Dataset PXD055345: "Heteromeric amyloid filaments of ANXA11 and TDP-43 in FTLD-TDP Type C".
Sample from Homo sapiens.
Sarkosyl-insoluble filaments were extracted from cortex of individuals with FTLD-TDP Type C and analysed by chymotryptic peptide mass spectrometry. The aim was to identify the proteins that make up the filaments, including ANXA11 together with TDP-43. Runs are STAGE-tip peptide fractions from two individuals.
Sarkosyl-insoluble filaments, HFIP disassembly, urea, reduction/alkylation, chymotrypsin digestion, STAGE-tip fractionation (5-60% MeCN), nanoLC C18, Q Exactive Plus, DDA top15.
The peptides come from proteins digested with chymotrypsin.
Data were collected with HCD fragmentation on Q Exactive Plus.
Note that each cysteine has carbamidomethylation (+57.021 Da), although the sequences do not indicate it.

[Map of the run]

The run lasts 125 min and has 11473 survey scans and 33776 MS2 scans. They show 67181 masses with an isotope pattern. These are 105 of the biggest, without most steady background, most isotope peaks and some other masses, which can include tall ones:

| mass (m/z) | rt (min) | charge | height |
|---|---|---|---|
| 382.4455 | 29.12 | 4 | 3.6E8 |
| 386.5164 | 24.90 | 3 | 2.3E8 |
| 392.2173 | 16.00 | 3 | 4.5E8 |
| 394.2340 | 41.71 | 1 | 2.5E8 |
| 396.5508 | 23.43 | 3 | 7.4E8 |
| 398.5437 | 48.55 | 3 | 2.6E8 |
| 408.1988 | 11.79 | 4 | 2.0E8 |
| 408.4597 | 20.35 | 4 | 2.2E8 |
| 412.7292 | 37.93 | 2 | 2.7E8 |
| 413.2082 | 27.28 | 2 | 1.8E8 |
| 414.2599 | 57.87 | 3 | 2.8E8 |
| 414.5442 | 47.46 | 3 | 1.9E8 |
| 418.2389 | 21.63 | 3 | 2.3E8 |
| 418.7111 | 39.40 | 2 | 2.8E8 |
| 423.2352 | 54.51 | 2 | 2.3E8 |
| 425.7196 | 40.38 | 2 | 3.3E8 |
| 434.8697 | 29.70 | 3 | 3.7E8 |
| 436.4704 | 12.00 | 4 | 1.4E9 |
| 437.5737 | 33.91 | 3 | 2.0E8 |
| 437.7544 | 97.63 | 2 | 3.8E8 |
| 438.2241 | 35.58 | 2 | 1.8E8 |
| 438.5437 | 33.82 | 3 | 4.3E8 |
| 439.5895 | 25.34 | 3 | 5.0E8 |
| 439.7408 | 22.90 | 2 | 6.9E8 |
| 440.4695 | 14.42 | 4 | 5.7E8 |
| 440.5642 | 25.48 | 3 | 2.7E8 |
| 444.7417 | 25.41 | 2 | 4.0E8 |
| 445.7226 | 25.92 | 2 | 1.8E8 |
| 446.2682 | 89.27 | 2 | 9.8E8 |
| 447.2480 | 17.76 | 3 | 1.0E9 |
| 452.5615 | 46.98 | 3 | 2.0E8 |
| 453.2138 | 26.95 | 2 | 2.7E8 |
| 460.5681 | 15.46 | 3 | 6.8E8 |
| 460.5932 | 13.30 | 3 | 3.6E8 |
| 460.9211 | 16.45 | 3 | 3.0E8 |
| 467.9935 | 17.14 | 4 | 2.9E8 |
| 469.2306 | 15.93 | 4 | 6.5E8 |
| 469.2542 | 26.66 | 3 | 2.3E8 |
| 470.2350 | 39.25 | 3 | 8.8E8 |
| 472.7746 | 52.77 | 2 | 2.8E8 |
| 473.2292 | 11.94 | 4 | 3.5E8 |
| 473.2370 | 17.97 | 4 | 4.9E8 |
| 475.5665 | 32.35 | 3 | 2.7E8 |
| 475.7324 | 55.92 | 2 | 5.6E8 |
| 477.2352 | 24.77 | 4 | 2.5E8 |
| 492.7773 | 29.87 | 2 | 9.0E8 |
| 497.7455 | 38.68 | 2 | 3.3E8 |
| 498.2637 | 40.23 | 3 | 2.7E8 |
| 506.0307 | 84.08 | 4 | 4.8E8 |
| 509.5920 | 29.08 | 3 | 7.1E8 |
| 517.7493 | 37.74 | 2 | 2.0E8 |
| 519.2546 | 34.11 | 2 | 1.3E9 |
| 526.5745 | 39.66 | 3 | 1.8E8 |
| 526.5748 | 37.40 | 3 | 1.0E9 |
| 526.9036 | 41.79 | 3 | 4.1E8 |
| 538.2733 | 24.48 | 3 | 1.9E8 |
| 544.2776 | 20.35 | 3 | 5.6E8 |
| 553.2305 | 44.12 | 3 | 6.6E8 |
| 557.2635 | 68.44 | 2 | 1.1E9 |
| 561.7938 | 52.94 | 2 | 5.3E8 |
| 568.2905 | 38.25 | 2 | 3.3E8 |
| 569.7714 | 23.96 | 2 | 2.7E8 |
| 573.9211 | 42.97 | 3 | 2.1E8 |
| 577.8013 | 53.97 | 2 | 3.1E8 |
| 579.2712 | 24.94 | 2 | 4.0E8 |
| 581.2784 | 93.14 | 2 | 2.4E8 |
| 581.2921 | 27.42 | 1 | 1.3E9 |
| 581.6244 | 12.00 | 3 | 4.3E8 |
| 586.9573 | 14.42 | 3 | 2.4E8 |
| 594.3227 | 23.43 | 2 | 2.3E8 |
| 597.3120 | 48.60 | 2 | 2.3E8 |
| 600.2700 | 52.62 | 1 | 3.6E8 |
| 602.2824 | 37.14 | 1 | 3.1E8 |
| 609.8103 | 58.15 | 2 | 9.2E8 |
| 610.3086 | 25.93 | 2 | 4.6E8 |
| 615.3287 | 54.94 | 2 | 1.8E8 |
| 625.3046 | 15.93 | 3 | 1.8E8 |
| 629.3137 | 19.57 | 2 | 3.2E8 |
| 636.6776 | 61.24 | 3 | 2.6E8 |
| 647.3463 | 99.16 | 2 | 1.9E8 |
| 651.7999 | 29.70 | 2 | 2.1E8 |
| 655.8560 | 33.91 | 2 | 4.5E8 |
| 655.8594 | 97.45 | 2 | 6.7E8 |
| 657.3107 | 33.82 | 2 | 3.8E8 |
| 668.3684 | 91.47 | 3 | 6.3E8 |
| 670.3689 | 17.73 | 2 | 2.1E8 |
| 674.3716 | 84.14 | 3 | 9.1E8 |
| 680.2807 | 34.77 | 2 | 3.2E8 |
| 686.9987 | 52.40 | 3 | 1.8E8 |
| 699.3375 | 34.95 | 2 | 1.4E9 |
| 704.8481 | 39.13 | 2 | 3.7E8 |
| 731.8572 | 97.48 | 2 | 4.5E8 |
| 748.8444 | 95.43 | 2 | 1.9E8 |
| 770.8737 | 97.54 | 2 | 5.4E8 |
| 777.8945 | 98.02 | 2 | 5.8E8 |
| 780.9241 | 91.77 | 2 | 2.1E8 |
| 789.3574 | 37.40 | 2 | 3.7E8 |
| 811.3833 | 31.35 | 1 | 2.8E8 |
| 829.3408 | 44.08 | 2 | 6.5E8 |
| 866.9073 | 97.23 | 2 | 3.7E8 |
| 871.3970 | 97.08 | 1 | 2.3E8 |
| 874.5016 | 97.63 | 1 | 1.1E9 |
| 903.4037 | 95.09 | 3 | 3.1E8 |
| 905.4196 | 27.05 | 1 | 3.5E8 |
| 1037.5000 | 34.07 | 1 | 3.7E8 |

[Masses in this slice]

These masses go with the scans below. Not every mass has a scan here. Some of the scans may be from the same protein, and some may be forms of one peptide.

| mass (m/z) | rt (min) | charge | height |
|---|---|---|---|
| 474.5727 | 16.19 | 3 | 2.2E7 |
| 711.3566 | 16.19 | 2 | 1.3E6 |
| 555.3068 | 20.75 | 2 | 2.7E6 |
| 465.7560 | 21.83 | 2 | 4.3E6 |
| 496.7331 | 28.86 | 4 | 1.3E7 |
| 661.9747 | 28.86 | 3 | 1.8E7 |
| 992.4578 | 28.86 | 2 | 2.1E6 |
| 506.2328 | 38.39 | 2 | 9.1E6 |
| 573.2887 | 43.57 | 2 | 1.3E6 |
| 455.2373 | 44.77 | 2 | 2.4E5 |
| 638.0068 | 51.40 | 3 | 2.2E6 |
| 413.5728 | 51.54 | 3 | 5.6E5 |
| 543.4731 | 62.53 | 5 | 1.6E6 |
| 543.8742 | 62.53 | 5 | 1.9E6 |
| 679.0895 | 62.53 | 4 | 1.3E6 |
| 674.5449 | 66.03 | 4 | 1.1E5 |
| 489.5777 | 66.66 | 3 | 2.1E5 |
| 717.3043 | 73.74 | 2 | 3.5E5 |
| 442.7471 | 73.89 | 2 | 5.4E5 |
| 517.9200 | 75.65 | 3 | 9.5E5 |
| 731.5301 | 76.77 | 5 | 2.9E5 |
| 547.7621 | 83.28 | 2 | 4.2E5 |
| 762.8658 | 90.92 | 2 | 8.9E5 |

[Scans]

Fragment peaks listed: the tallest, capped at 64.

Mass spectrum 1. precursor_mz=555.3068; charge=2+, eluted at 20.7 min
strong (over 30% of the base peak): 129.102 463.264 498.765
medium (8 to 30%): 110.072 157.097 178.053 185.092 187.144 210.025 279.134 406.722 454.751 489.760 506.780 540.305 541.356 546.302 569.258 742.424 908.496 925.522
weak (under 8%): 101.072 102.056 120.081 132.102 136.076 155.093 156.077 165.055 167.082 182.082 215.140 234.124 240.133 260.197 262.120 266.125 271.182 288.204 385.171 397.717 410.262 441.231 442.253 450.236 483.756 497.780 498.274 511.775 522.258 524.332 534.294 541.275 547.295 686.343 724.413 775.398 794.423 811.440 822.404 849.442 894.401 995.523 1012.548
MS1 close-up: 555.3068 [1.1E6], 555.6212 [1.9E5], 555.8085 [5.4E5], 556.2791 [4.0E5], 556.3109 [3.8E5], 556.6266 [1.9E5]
Rank 1: PSPSAEPRRL
Posterior probability: 99%
Source protein: Proline-rich protein 18 (PRR18, Q8N4B5)
Labelled peaks: 463.264: y8²⁺ | 546.302: precursor-H2O²⁺ | 454.751: y8-NH3²⁺ | 506.780: y9²⁺ | 185.092: b2 | 157.097: a2 | 541.356: y4 | 908.496: y8-NH3 | 489.760: b9²⁺ | 925.522: y8 | 569.258: b6 | 811.440: y7-NH3 | 385.171: internal PSAE | 524.332: y4-NH3 | 497.780: y9-H2O²⁺ | 288.204: y2 | 724.413: y6-NH3 | 410.262: internal PRR | 102.056: imm E | 995.523: y9-NH3 | 167.082: b2-H2O | 1012.548: y9 | 822.404: b8 | 132.102: y1

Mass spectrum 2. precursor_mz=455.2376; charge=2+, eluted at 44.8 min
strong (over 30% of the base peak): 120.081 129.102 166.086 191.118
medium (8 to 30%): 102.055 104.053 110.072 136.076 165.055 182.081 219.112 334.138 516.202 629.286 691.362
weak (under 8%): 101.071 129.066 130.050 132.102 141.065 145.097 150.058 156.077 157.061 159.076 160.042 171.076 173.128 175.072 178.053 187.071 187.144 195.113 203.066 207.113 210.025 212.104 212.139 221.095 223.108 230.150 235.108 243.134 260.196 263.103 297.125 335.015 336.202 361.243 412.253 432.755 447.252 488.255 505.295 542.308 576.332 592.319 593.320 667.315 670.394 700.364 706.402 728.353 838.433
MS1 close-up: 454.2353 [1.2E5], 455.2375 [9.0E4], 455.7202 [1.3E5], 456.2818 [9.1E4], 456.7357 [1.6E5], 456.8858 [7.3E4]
Rank 1: AFDASGTKL
Posterior probability: 99%
Source protein: WD repeat domain phosphoinositide-interacting protein 2 (WIPI2, Q9Y4P8)
Labelled peaks: 120.081: imm F | 191.118: a2 | 691.362: y7 | 219.112: b2 | 334.138: b3 | 505.295: y5 | 576.332: y6 | 260.196: y2 | 132.102: y1 | 838.433: y8 | 361.243: y3

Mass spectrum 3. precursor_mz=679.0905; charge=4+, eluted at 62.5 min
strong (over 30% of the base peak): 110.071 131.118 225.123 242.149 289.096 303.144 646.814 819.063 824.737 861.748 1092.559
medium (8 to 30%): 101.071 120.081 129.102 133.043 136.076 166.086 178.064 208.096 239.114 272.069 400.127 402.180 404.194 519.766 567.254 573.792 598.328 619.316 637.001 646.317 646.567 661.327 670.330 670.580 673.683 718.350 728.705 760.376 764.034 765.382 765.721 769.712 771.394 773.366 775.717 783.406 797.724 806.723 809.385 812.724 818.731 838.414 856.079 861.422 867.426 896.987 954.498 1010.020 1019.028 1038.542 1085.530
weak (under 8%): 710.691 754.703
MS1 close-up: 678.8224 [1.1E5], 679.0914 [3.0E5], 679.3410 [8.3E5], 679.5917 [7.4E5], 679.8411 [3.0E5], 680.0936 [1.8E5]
Rank 1: IQCQFEDLNKRKDTKEIYTHF
Posterior probability: 99%
Source protein: Guanine nucleotide-binding protein G(i) subunit alpha-1 (GNAI1, P63096)
Labelled peaks: 824.737: y19³⁺ | 242.149: b2 | 289.096: internal QC | 303.144: y2 | 225.123: b2-NH3 | 1092.559: y17²⁺ | 110.071: imm H | 519.766: y8²⁺ | 120.081: imm F | 133.043: imm C(cam) | 809.385: y6 | 728.705: y17³⁺ | 771.394: y18³⁺ | 954.498: y15²⁺ | 896.987: y14²⁺ | 838.414: b13²⁺ | 166.086: y1 | 1019.028: y16²⁺ | 598.328: y14³⁺ | 402.180: b3 | 1010.020: y16-H2O²⁺ | 404.194: y3 | 136.076: imm Y | 867.426: y20³⁺ | 567.254: y4 | 101.071: imm Q | 239.114: internal TH

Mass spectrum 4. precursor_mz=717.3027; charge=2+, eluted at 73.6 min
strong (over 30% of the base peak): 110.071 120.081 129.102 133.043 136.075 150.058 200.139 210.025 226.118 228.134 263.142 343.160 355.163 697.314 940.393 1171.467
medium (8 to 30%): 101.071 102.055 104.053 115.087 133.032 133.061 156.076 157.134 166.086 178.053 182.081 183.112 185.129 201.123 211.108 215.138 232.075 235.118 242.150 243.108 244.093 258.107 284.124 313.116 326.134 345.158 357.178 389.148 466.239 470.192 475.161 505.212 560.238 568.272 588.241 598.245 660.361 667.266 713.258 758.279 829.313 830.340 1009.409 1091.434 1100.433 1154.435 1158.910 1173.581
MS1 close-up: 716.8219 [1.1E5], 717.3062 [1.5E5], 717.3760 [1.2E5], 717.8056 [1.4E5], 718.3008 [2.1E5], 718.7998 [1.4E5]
Rank 1: NLDPQEGGECALM
Posterior probability: 99%
Source protein: WD repeat domain phosphoinositide-interacting protein 2 (WIPI2, Q9Y4P8)
Labelled peaks: 228.134: b2 | 150.058: y1 | 263.142: y2 | 1171.467: b11 | 343.160: b3 | 200.139: a2 | 355.163: internal PQE | 133.043: imm C(cam) | 697.314: b6 | 940.393: b9 | 211.108: b2-NH3 | 104.053: imm M | 102.055: imm E | 598.245: internal PQEGGE | 568.272: b5 | 1100.433: b10 | 101.071: imm Q | 326.134: b3-NH3 | 1154.435: b11-NH3 | 244.093: internal EGG | 345.158: internal CAL

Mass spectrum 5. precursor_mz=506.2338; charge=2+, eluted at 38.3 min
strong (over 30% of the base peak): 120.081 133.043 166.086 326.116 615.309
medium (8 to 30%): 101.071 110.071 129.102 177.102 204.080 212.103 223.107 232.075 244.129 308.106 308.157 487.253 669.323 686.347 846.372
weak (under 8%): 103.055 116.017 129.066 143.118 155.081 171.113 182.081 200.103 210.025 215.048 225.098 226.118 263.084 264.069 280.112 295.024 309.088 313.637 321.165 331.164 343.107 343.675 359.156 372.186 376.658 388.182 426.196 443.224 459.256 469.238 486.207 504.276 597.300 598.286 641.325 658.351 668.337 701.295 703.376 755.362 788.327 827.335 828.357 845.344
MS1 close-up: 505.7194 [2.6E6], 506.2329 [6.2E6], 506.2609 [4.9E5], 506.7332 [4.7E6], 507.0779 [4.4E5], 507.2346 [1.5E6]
Rank 1: KDSGVQACF
Posterior probability: 99%
Source protein: Guanine nucleotide-binding protein G(i) subunit alpha-1 (GNAI1, P63096)
Labelled peaks: 120.081: imm F | 166.086: y1 | 133.043: imm C(cam) | 326.116: y2 | 615.309: b6 | 686.347: b7 | 487.253: b5 | 308.157: b6²⁺ | 232.075: internal AC | 846.372: b8 | 308.106: y2-H2O | 244.129: b2 | 669.323: b7-NH3 | 204.080: internal AC-CO | 101.071: imm Q | 668.337: b7-H2O | 598.286: b6-NH3 | 343.675: b7²⁺ | 331.164: b3 | 459.256: a5 | 658.351: a7 | 388.182: b4 | 597.300: b6-H2O | 828.357: b8-H2O | 200.103: internal QA | 359.156: internal DSGV | 469.238: b5-H2O | 226.118: b2-H2O | 372.186: internal SGVQ

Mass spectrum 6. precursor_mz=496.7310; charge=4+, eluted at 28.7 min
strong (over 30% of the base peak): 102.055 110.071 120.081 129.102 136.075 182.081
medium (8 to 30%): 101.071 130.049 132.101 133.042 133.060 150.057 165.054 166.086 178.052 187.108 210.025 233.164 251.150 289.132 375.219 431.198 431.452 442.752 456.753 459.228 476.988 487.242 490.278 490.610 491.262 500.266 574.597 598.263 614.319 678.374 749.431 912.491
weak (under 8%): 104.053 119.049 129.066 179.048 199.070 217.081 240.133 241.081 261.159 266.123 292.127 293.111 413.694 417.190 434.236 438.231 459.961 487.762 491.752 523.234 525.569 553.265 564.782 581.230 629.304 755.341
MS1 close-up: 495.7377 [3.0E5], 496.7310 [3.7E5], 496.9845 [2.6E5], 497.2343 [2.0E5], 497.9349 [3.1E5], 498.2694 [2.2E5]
Rank 1: KIIHEAGYSEEECKQY
Posterior probability: 99%
Source protein: Guanine nucleotide-binding protein G(i) subunit alpha-1 (GNAI1, P63096)
Labelled peaks: 136.075: imm Y | 102.055: imm E | 110.071: imm H | 182.081: y1 | 491.262: b9-H2O²⁺ | 101.071: imm Q | 598.263: y4 | 500.266: b9²⁺ | 456.753: b8²⁺ | 133.042: imm C(cam) | 749.431: b7 | 912.491: b8 | 375.219: b7²⁺ | 293.111: y2-NH3 | 581.230: y4-NH3 | 629.304: b11²⁺ | 564.782: b10²⁺ | 417.190: internal CKQ | 438.231: y3 | 292.127: y2-H2O | 491.752: b9-NH3²⁺

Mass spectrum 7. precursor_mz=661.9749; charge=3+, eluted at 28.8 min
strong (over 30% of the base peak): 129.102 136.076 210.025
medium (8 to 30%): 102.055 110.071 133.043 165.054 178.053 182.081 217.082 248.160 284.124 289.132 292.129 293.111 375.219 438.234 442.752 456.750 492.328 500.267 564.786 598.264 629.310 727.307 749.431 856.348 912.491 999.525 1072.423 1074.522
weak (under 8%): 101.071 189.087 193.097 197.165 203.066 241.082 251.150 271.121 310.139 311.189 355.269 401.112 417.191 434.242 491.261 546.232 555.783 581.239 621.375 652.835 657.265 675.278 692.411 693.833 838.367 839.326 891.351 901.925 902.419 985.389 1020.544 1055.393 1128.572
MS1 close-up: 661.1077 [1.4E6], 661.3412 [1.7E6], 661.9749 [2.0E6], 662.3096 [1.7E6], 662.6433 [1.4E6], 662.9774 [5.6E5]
The same neutral mass as scan 6, at another charge and at about the same time. The peaks in common include scan 6's b8, b8²⁺, b9²⁺, b10²⁺, b11²⁺, y1, y3 and y4.
Rank 1: KIIHEAGYSEEECKQY
Posterior probability: 99%
Source protein: Guanine nucleotide-binding protein G(i) subunit alpha-1 (GNAI1, P63096)
Labelled peaks: 136.076: imm Y | 182.081: y1 | 289.132: internal CK | 912.491: b8 | 102.055: imm E | 749.431: b7 | 598.264: y4 | 492.328: b4 | 292.129: y2-H2O | 856.348: y6 | 500.267: b9²⁺ | 217.082: internal SE | 110.071: imm H | 456.750: b8²⁺ | 727.307: y5 | 293.111: y2-NH3 | 438.234: y3 | 1072.423: y8 | 999.525: b9 | 564.786: b10²⁺ | 629.310: b11²⁺ | 133.043: imm C(cam) | 375.219: b7²⁺ | 189.087: internal SE-CO | 101.071: imm Q | 902.419: b15²⁺ M+1 | 555.783: b10-H2O²⁺ | 839.326: y6-NH3 | 251.150: internal IH | 355.269: b3 | 692.411: b6 | 621.375: b5 | 491.261: b9-H2O²⁺ | 546.232: internal ECKQ | 1055.393: y8-NH3 | 417.191: internal CKQ | 581.239: y4-NH3 | 311.189: b5²⁺ | 1128.572: b10 | 693.833: b12²⁺ | 985.389: y7 | 310.139: y2 | 901.925: b15²⁺

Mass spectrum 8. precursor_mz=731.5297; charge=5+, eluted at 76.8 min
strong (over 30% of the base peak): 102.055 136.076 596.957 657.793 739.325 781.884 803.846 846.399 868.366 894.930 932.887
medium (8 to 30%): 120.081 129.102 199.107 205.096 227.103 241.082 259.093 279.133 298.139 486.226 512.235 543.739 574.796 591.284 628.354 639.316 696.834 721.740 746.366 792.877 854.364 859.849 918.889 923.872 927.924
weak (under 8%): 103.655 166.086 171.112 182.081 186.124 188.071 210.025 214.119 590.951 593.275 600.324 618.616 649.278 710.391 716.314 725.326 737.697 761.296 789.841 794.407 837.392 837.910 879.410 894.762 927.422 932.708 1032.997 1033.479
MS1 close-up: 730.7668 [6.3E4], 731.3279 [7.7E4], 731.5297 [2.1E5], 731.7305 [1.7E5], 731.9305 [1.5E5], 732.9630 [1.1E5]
Rank 1: NERHRYDDVEYEEEPEAVDEGLVRKCTEW with an M+1 precursor
Posterior probability: 99%
Source protein: Proline-rich protein 18 (PRR18, Q8N4B5)
Labelled peaks: 894.930: y15²⁺ | 932.887: b14²⁺ | 596.957: y15³⁺ | 868.366: b13²⁺ | 803.846: b12²⁺ | 657.793: b10²⁺ | 739.325: b11²⁺ | 781.884: y13²⁺ | 102.055: imm E | 846.399: y14²⁺ | 136.076: imm Y | 227.103: internal EP | 696.834: y11²⁺ | 543.739: b8²⁺ | 746.366: y12²⁺ | 259.093: internal EE | 241.082: internal EE-H2O | 486.226: b7²⁺ | 639.316: y10²⁺ | 298.139: internal PEA | 574.796: y9²⁺ | 859.849: b13-NH3²⁺ | 512.235: internal PEAVD | 199.107: internal EP-CO | 205.096: y1 | 837.392: y14-H2O²⁺ | 593.275: b9²⁺ | 879.410: y6 | 171.112: internal AV | 649.278: b10-NH3²⁺

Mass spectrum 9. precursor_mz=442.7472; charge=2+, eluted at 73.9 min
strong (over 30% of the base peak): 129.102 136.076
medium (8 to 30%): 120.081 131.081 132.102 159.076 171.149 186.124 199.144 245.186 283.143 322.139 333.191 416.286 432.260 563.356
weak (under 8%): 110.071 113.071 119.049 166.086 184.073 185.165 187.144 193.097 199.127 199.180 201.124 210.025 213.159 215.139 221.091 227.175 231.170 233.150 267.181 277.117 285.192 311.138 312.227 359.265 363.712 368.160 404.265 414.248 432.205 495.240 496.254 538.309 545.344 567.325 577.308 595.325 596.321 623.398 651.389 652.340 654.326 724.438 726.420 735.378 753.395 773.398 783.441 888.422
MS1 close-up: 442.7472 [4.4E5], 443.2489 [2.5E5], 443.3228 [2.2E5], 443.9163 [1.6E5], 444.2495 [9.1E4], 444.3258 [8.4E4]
Rank 1: TGYFGKVL
Posterior probability: 99%
Source protein: WD repeat domain phosphoinositide-interacting protein 2 (WIPI2, Q9Y4P8)
Labelled peaks: 136.076: imm Y | 186.124: internal GK | 432.260: internal FGKV | 159.076: b2 | 416.286: y4 | 131.081: a2 | 563.356: y5 | 333.191: internal FGK | 132.102: y1 | 322.139: b3 | 120.081: imm F | 283.143: internal YF-CO | 193.097: internal GY-CO | 285.192: internal GKV | 726.420: y6 | 231.170: y2 | 783.441: y7 | 496.254: internal YFGK | 311.138: internal YF | 753.395: b7 | 363.712: y6²⁺ | 359.265: y3 | 213.159: y2-H2O | 368.160: internal GYF | 735.378: b7-H2O | 654.326: b6 | 221.091: internal GY

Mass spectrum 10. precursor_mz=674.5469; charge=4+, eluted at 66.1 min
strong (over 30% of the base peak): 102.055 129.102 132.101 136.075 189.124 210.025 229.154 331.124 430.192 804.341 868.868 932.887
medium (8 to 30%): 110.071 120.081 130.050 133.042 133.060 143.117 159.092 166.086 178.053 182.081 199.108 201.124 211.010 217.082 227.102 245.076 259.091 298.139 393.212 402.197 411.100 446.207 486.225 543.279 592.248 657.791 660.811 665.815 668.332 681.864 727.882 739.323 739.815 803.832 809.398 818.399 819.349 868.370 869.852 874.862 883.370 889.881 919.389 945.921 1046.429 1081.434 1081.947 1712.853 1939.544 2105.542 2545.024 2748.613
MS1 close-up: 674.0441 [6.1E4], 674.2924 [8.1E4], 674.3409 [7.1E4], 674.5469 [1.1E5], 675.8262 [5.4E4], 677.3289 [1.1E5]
Rank 1: NERHRYDDVEYEEEPEAVDEGL with an M+2 precursor
Posterior probability: 90%
Source protein: Proline-rich protein 18 (PRR18, Q8N4B5)
Labelled peaks: 932.887: b14²⁺ | 136.075: imm Y | 132.101: y1 | 868.868: b13²⁺ M+1 | 102.055: imm E | 189.124: y2 | 298.139: internal PEA | 110.071: imm H | 657.791: b10²⁺ | 739.323: b11²⁺ | 868.370: b13²⁺ | 2545.024: b21-NH3 | 486.225: b7²⁺

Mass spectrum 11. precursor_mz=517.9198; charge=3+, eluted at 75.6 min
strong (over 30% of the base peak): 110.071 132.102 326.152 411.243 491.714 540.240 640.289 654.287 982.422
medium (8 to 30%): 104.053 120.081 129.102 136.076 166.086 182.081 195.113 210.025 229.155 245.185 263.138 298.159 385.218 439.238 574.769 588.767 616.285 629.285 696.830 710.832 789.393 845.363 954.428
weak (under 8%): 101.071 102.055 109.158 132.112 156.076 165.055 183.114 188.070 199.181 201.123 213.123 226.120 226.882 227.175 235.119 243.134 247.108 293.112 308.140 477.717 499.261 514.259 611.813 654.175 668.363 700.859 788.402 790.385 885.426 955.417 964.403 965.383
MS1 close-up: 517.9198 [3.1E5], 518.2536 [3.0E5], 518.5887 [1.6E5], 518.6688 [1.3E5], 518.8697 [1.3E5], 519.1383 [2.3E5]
Rank 1: RLDEDSEHPPMIL
Posterior probability: 99%
Source protein: WD repeat domain phosphoinositide-interacting protein 2 (WIPI2, Q9Y4P8)
Labelled peaks: 654.287: b11²⁺ | 132.102: y1 | 982.422: b8 | 491.714: b8²⁺ | 540.240: b9²⁺ | 326.152: internal PPM | 110.071: imm H | 845.363: b7 | 588.767: b10²⁺ | 439.238: internal PPMI | 104.053: imm M | 954.428: a8 | 710.832: b12²⁺ | 629.285: b5 | 245.185: y2 | 385.218: b3 | 195.113: internal PP | 102.055: imm E | 235.119: internal HP | 514.259: b4 | 964.403: b8-H2O | 227.175: y2-H2O

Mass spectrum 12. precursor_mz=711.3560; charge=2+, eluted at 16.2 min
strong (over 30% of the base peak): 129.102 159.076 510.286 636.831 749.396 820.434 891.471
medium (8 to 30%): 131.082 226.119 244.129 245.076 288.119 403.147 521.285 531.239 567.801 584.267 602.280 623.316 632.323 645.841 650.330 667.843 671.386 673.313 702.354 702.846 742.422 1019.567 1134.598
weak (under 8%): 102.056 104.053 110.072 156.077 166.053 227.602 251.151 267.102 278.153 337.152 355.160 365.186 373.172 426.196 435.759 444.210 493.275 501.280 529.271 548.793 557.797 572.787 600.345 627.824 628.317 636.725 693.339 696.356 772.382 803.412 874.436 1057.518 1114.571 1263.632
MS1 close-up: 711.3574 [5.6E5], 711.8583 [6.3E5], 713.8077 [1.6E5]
Rank 1: SAEDKAAVERSKM
Posterior probability: 99%
Source protein: Guanine nucleotide-binding protein G(i) subunit alpha-1 (GNAI1, P63096) (or a close relative)
Labelled peaks: 891.471: y8 | 820.434: y7 | 636.831: b12²⁺ | 510.286: y9²⁺ | 159.076: b2 | 749.396: y6 | 602.280: b6 | 702.354: precursor-H2O²⁺ | 632.323: y11²⁺ | 567.801: y10²⁺ | 650.330: y5 | 244.129: internal DK | 702.846: precursor-NH3²⁺ | 1019.567: y9 | 403.147: b4 | 1134.598: y10 | 131.082: a2 | 584.267: b6-H2O | 673.313: b7 | 288.119: b3 | 521.285: y4 | 623.316: y11-H2O²⁺ | 531.239: b5 | 245.076: internal ED | 667.843: y12²⁺ | 628.317: b12-NH3²⁺ | 355.160: internal EDK-H2O | 102.056: imm E | 365.186: y3 | 772.382: b8 | 373.172: internal EDK | 501.280: y9-H2O²⁺ | 278.153: y2 | 1057.518: b10 | 1263.632: y11 | 444.210: internal AEDK | 627.824: b12-H2O²⁺ | 874.436: y8-NH3 | 104.053: imm M | 803.412: y7-NH3 | 572.787: b11²⁺ | 529.271: b10²⁺

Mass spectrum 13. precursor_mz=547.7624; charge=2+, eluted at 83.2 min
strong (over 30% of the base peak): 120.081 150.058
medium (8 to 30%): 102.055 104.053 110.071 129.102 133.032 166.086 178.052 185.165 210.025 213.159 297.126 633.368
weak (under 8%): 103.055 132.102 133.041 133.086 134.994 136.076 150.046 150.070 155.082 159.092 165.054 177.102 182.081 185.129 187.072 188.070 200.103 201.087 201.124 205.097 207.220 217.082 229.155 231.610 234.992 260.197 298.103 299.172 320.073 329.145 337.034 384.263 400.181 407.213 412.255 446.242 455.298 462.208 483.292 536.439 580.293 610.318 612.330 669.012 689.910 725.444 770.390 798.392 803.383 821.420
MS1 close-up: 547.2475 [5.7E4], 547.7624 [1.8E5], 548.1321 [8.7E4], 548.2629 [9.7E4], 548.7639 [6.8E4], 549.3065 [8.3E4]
Rank 1: VLAGAAEEGFM
Posterior probability: 99%
Source protein: Guanine nucleotide-binding protein G(i) subunit alpha-1 (GNAI1, P63096)
Labelled peaks: 120.081: imm F | 150.058: y1 | 185.165: a2 | 104.053: imm M | 213.159: b2 | 102.055: imm E | 297.126: y2 | 798.392: b9 | 205.097: internal GF | 177.102: internal GF-CO | 200.103: internal AGA | 201.087: internal AE | 483.292: b6 | 612.330: b7 | 455.298: a6 | 187.072: internal EG | 329.145: internal GAAE | 412.255: b5 | 185.129: internal LA | 384.263: a5

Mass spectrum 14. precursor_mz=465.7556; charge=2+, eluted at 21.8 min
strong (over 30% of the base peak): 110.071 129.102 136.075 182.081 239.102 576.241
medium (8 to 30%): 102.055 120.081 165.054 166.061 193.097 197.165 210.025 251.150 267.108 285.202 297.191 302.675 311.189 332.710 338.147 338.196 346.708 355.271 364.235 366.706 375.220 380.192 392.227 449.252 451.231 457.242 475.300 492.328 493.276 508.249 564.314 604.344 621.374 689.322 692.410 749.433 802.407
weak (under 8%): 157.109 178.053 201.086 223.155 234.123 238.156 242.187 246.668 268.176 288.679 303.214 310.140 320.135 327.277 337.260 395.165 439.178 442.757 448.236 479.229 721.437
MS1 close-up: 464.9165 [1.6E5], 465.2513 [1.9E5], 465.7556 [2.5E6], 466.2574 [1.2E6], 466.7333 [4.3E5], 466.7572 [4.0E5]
Against scan 6, the neutral mass is about 1053.40 Da lighter. The peaks in common include scan 6's b7, b7²⁺ and y1.
Rank 1: KIIHEAGY
Posterior probability: 99%
Source protein: Guanine nucleotide-binding protein G(i) subunit alpha-1 (GNAI1, P63096)
Labelled peaks: 182.081: y1 | 239.102: y2 | 136.075: imm Y | 110.071: imm H | 576.241: y5 | 251.150: internal IH | 302.675: b5-NH3²⁺ | 311.189: b5²⁺ | 267.108: internal HE | 492.328: b4 | 689.322: y6 | 102.055: imm E | 380.192: internal IHE | 338.196: b6-NH3²⁺ | 457.242: precursor-NH3²⁺ | 346.708: b6²⁺ | 802.407: y7 | 692.410: b6 | 451.231: internal IHEA | 375.220: b7²⁺ | 749.433: b7 | 366.706: b7-NH3²⁺ | 621.374: b5 | 493.276: internal IIHE | 364.235: internal IIH | 355.271: b3 | 604.344: b5-NH3 | 475.300: b4-NH3 | 338.147: internal HEA | 320.135: internal HEA-H2O | 242.187: b2 | 310.140: y3 | 337.260: b3-H2O | 395.165: internal HEAG | 223.155: internal IH-CO | 201.086: internal EA | 246.668: b4²⁺ | 439.178: y4 | 327.277: a3 | 721.437: a7 | 238.156: b4-NH3²⁺

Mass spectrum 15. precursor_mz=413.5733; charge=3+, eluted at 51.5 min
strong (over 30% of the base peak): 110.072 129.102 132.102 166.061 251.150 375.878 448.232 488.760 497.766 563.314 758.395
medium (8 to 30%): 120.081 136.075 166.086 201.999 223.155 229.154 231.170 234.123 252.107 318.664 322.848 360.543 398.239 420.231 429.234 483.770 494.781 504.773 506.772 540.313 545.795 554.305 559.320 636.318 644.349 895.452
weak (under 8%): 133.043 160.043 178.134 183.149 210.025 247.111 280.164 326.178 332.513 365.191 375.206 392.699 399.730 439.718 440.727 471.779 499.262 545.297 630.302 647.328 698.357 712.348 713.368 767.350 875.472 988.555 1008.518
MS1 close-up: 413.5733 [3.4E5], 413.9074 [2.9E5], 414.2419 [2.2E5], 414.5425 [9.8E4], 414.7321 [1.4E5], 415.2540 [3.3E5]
Rank 1: IHNIRDMKVL
Posterior probability: 99%
Source protein: WD repeat domain phosphoinositide-interacting protein 2 (WIPI2, Q9Y4P8)
Labelled peaks: 110.072: imm H | 375.878: y9³⁺ | 132.102: y1 | 563.314: y9²⁺ | 251.150: b2 | 504.773: b8²⁺ | 231.170: y2 | 554.305: b9²⁺ | 223.155: a2 | 494.781: y8²⁺ | 545.795: b9-NH3²⁺ | 499.262: internal NIRD | 375.206: b6²⁺ | 440.727: b7²⁺ | 988.555: y8 | 365.191: b3 | 545.297: b9-H2O²⁺

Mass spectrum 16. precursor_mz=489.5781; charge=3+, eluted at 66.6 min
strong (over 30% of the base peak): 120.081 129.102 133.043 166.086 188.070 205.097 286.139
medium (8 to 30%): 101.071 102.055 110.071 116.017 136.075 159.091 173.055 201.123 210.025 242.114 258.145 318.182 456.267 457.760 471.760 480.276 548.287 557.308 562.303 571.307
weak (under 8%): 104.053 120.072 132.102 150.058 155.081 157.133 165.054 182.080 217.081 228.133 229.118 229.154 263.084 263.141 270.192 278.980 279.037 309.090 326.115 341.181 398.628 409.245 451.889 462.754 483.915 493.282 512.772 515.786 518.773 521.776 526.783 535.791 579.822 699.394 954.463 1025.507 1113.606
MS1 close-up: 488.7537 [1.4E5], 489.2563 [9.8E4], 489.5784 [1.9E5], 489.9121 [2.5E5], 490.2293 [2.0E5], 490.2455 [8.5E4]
Relative to scan 5, this peptide measures about 455.26 Da heavier. Recurring here: scan 5's y1 and y2. Moved by the same mass, divided by the ion's charge: scan 5's b2 to 699.394 (b5 here), b6²⁺ to 535.791 (b9²⁺ here), b7²⁺ to 571.307 (b10²⁺ here).
Rank 1: RLWKDSGVQACF
Posterior probability: 99%
Source protein: Guanine nucleotide-binding protein G(i) subunit alpha-1 (GNAI1, P63096)
Labelled peaks: 120.081: imm F | 166.086: y1 | 133.043: imm C(cam) | 101.071: imm Q | 159.091: imm W | 562.303: b10-H2O²⁺ | 571.307: b10²⁺ | 456.267: b3 | 471.760: b8²⁺ | 535.791: b9²⁺ | 326.115: y2 | 526.783: b9-H2O²⁺ | 699.394: b5 | 462.754: b8-H2O²⁺ | 270.192: b2

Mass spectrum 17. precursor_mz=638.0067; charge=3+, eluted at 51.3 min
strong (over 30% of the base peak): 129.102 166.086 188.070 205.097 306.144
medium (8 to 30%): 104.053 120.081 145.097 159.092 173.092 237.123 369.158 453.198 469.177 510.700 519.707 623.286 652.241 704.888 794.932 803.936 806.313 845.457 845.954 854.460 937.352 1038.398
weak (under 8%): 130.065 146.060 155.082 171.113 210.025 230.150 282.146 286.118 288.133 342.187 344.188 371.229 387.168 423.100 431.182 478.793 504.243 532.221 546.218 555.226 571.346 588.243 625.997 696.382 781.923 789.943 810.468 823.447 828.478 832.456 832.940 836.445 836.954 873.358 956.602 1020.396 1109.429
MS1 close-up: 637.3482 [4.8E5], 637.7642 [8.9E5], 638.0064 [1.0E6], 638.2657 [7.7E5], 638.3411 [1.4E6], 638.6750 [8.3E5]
Rank 1: KLETVKEKPPEEPTTW
Posterior probability: 90%
Source protein: WD repeat domain phosphoinositide-interacting protein 2 (WIPI2, Q9Y4P8)
Labelled peaks: 205.097: y1 | 306.144: y2 | 854.460: b15²⁺ | 159.092: imm W | 704.888: b12²⁺ | 803.936: b14²⁺ | 794.932: b14-H2O²⁺ | 845.954: b15-NH3²⁺ | 845.457: b15-H2O²⁺ | 453.198: internal PPEE | 571.346: b5 | 371.229: b3 | 288.133: y2-H2O | 504.243: y4 | 828.478: b7 | 478.793: b8²⁺ | 810.468: b7-H2O

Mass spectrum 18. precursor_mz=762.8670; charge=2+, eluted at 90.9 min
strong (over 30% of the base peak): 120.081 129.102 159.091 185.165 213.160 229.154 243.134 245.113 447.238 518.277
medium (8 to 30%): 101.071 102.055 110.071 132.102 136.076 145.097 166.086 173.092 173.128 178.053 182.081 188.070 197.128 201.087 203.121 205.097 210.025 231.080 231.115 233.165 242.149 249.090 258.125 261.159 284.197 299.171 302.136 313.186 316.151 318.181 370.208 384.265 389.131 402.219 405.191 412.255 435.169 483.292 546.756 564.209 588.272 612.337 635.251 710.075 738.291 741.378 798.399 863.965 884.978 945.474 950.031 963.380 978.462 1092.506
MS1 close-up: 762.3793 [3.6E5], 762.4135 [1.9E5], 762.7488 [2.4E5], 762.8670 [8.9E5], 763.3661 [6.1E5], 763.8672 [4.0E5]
Compared with scan 13, the neutral mass is about 430.21 Da heavier. Shared peaks include that scan's b2, b5, b6, b7 and b9.
Rank 1: VLAGAAEEGFM[+15.9949]TAEL
Posterior probability: 99%
Source protein: Guanine nucleotide-binding protein G(i) subunit alpha-1 (GNAI1, P63096)
Labelled peaks: 243.134: y2-H2O | 185.165: a2 | 213.160: b2 | 120.081: imm F | 132.102: y1 | 102.055: imm E | 945.474: b10 | 412.255: b5 | 284.197: b3 | 798.399: b9 | 483.292: b6 | 302.136: internal TAE | 242.149: internal LAG | 741.378: b8 | 612.337: b7 | 313.186: internal LAGA | 1092.506: b11

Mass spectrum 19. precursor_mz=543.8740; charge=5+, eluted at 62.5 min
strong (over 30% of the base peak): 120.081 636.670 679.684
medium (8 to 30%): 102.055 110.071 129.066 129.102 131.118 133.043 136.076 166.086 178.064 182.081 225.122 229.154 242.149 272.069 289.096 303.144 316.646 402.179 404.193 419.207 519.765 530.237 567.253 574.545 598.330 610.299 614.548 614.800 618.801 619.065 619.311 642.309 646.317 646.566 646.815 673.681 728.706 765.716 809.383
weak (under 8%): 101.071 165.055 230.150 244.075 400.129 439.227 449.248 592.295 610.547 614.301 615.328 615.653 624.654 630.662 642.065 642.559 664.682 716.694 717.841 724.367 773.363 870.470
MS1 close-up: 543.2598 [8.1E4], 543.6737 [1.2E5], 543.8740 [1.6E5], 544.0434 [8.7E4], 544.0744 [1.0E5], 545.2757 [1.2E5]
Rank 1: IQCQFEDLNKRKDTKEIYTHF with an M+2 precursor
Posterior probability: 95%
Source protein: Guanine nucleotide-binding protein G(i) subunit alpha-1 (GNAI1, P63096)
Labelled peaks: 120.081: imm F | 679.684: y16³⁺ | 636.670: y15³⁺ | 242.149: b2 | 110.071: imm H | 166.086: y1 | 102.055: imm E | 728.706: y17³⁺ | 289.096: internal QC | 519.765: y8²⁺ | 303.144: y2 | 530.237: b4 | 598.330: y14³⁺ | 567.253: y4 | 136.076: imm Y | 809.383: y6 | 402.179: b3 | 225.122: b2-NH3 | 133.043: imm C(cam) | 404.193: y3 | 230.150: internal TK | 101.071: imm Q

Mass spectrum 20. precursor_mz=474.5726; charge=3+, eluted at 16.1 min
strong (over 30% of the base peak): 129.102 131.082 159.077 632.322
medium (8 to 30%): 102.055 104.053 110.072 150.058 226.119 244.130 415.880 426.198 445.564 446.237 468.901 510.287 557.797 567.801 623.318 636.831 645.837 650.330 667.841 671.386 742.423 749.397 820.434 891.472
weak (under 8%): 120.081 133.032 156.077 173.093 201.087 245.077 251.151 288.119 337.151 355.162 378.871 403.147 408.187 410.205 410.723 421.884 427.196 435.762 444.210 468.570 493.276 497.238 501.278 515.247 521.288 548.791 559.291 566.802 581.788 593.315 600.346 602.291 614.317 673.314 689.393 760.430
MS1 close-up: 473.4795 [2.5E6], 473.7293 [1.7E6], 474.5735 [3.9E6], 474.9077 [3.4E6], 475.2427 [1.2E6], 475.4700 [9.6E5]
The same neutral mass as scan 12, at another charge and at about the same time. The peaks in common include scan 12's y5, y6, y7, y8, y9²⁺, y10²⁺, y11²⁺ and y12²⁺.
Rank 1: SAEDKAAVERSKM
Posterior probability: 99%
Source protein: Guanine nucleotide-binding protein G(i) subunit alpha-1 (GNAI1, P63096) (or a close relative)
Labelled peaks: 131.082: a2 | 159.077: b2 | 632.322: y11²⁺ | 820.434: y7 | 891.472: y8 | 150.058: y1 | 623.318: y11-H2O²⁺ | 104.053: imm M | 567.801: y10²⁺ | 510.287: y9²⁺ | 650.330: y5 | 445.564: y12³⁺ | 667.841: y12²⁺ | 749.397: y6 | 636.831: b12²⁺ | 102.055: imm E | 244.130: internal DK | 446.237: y8²⁺ | 468.901: precursor-NH3³⁺ | 468.570: precursor-H2O³⁺ | 521.288: y4 | 444.210: internal AEDK | 501.278: y9-H2O²⁺ | 673.314: b7 | 173.093: internal AE-CO | 288.119: b3 | 201.087: internal AE | 559.291: y10-NH3²⁺ | 410.723: y7²⁺ | 378.871: y10³⁺ | 421.884: y11³⁺ | 403.147: b4 | 245.077: internal ED

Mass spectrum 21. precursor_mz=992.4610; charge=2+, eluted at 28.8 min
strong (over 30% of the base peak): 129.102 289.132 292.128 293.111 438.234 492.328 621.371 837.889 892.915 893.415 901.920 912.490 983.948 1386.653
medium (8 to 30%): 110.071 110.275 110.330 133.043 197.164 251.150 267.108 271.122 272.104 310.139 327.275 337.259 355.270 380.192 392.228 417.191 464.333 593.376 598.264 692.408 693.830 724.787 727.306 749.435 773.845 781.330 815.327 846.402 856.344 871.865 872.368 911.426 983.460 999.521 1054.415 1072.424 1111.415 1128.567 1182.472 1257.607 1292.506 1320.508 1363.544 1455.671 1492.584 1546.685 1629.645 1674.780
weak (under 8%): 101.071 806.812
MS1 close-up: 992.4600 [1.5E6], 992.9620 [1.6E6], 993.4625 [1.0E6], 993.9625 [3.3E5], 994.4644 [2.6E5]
Same neutral mass as scan 7, in a different charge state and at about the same time. Recurring here: that scan's b12²⁺, b15²⁺, y2, y3, y4, y5, y6 and y8.
Rank 1: KIIHEAGYSEEECKQY
Posterior probability: 99%
Source protein: Guanine nucleotide-binding protein G(i) subunit alpha-1 (GNAI1, P63096)
Labelled peaks: 901.920: b15²⁺ | 289.132: internal CK | 893.415: b15-NH3²⁺ | 983.948: precursor-NH3²⁺ | 837.889: b14²⁺ | 492.328: b4 | 1386.653: b12 | 621.371: b5 | 292.128: y2-H2O | 892.915: b15-H2O²⁺ | 438.234: y3 | 293.111: y2-NH3 | 912.490: b8 | 598.264: y4 | 692.408: b6 | 355.270: b3 | 310.139: y2 | 1363.544: y11 | 1257.607: b11 | 1629.645: y13 | 1674.780: b14 | 1546.685: b13 | 251.150: internal IH | 1492.584: y12 | 1128.567: b10 | 872.368: y14²⁺ M+1 | 1292.506: y10 | 380.192: internal IHE | 773.845: b13²⁺ | 815.327: y13²⁺ | 983.460: precursor-H2O²⁺ | 337.259: b3-H2O | 871.865: y14²⁺ | 693.830: b12²⁺ | 417.191: internal CKQ | 267.108: internal HE | 1072.424: y8 | 727.306: y5 | 999.521: b9 | 110.071: imm H | 327.275: a3 | 464.333: a4 | 749.435: b7 | 133.043: imm C(cam) | 1054.415: y8-H2O | 593.376: a5 | 856.344: y6 | 806.812: y13-NH3²⁺ | 101.071: imm Q

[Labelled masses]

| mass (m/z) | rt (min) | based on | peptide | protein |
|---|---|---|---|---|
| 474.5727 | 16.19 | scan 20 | SAEDKAAVERSKM | GNAI1 (or a close relative) |
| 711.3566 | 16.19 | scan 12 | SAEDKAAVERSKM | GNAI1 (or a close relative) |
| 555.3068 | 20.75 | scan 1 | PSPSAEPRRL | PRR18 |
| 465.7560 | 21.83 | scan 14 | KIIHEAGY | GNAI1 |
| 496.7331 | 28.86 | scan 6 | KIIHEAGYSEEECKQY | GNAI1 |
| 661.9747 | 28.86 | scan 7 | KIIHEAGYSEEECKQY | GNAI1 |
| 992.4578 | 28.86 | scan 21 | KIIHEAGYSEEECKQY | GNAI1 |
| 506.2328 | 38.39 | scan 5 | KDSGVQACF | GNAI1 |
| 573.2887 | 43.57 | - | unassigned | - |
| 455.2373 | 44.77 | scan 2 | AFDASGTKL | WIPI2 |
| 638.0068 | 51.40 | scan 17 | KLETVKEKPPEEPTTW | WIPI2 |
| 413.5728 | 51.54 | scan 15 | IHNIRDMKVL | WIPI2 |
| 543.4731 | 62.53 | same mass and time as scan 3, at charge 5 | IQCQFEDLNKRKDTKEIYTHF | GNAI1 |
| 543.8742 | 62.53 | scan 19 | IQCQFEDLNKRKDTKEIYTHF with an M+2 precursor | GNAI1 |
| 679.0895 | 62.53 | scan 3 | IQCQFEDLNKRKDTKEIYTHF | GNAI1 |
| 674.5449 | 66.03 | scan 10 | NERHRYDDVEYEEEPEAVDEGL with an M+2 precursor | PRR18 |
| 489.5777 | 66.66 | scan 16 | RLWKDSGVQACF | GNAI1 |
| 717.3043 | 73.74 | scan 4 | NLDPQEGGECALM | WIPI2 |
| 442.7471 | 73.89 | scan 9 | TGYFGKVL | WIPI2 |
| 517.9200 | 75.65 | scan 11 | RLDEDSEHPPMIL | WIPI2 |
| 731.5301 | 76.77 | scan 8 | NERHRYDDVEYEEEPEAVDEGLVRKCTEW with an M+1 precursor | PRR18 |
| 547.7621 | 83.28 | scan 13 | VLAGAAEEGFM | GNAI1 |
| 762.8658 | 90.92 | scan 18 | VLAGAAEEGFM[+15.9949]TAEL | GNAI1 |

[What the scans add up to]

- Scans 1, 8 and 10: 3 peptides of Proline-rich protein 18 (PRR18, Q8N4B5). These scans cover residues 165-174 and 241-269 of its 295 residues.
- Scans 2, 4, 9, 11, 15 and 17: 6 peptides of WD repeat domain phosphoinositide-interacting protein 2 (WIPI2, Q9Y4P8). These scans cover residues 139-148, 209-217, 276-299, 358-370 and 439-451 of its 454 residues.
- Scans 3, 5, 6, 7, 12, 13, 14, 16, 18, 19, 20 and 21: 8 peptides of Guanine nucleotide-binding protein G(i) subunit alpha-1 (GNAI1, P63096). These scans cover residues 6-18, 54-69, 109-123, 129-140 and 303-323 of its 354 residues. 1 of the peptides could also come from a close relative.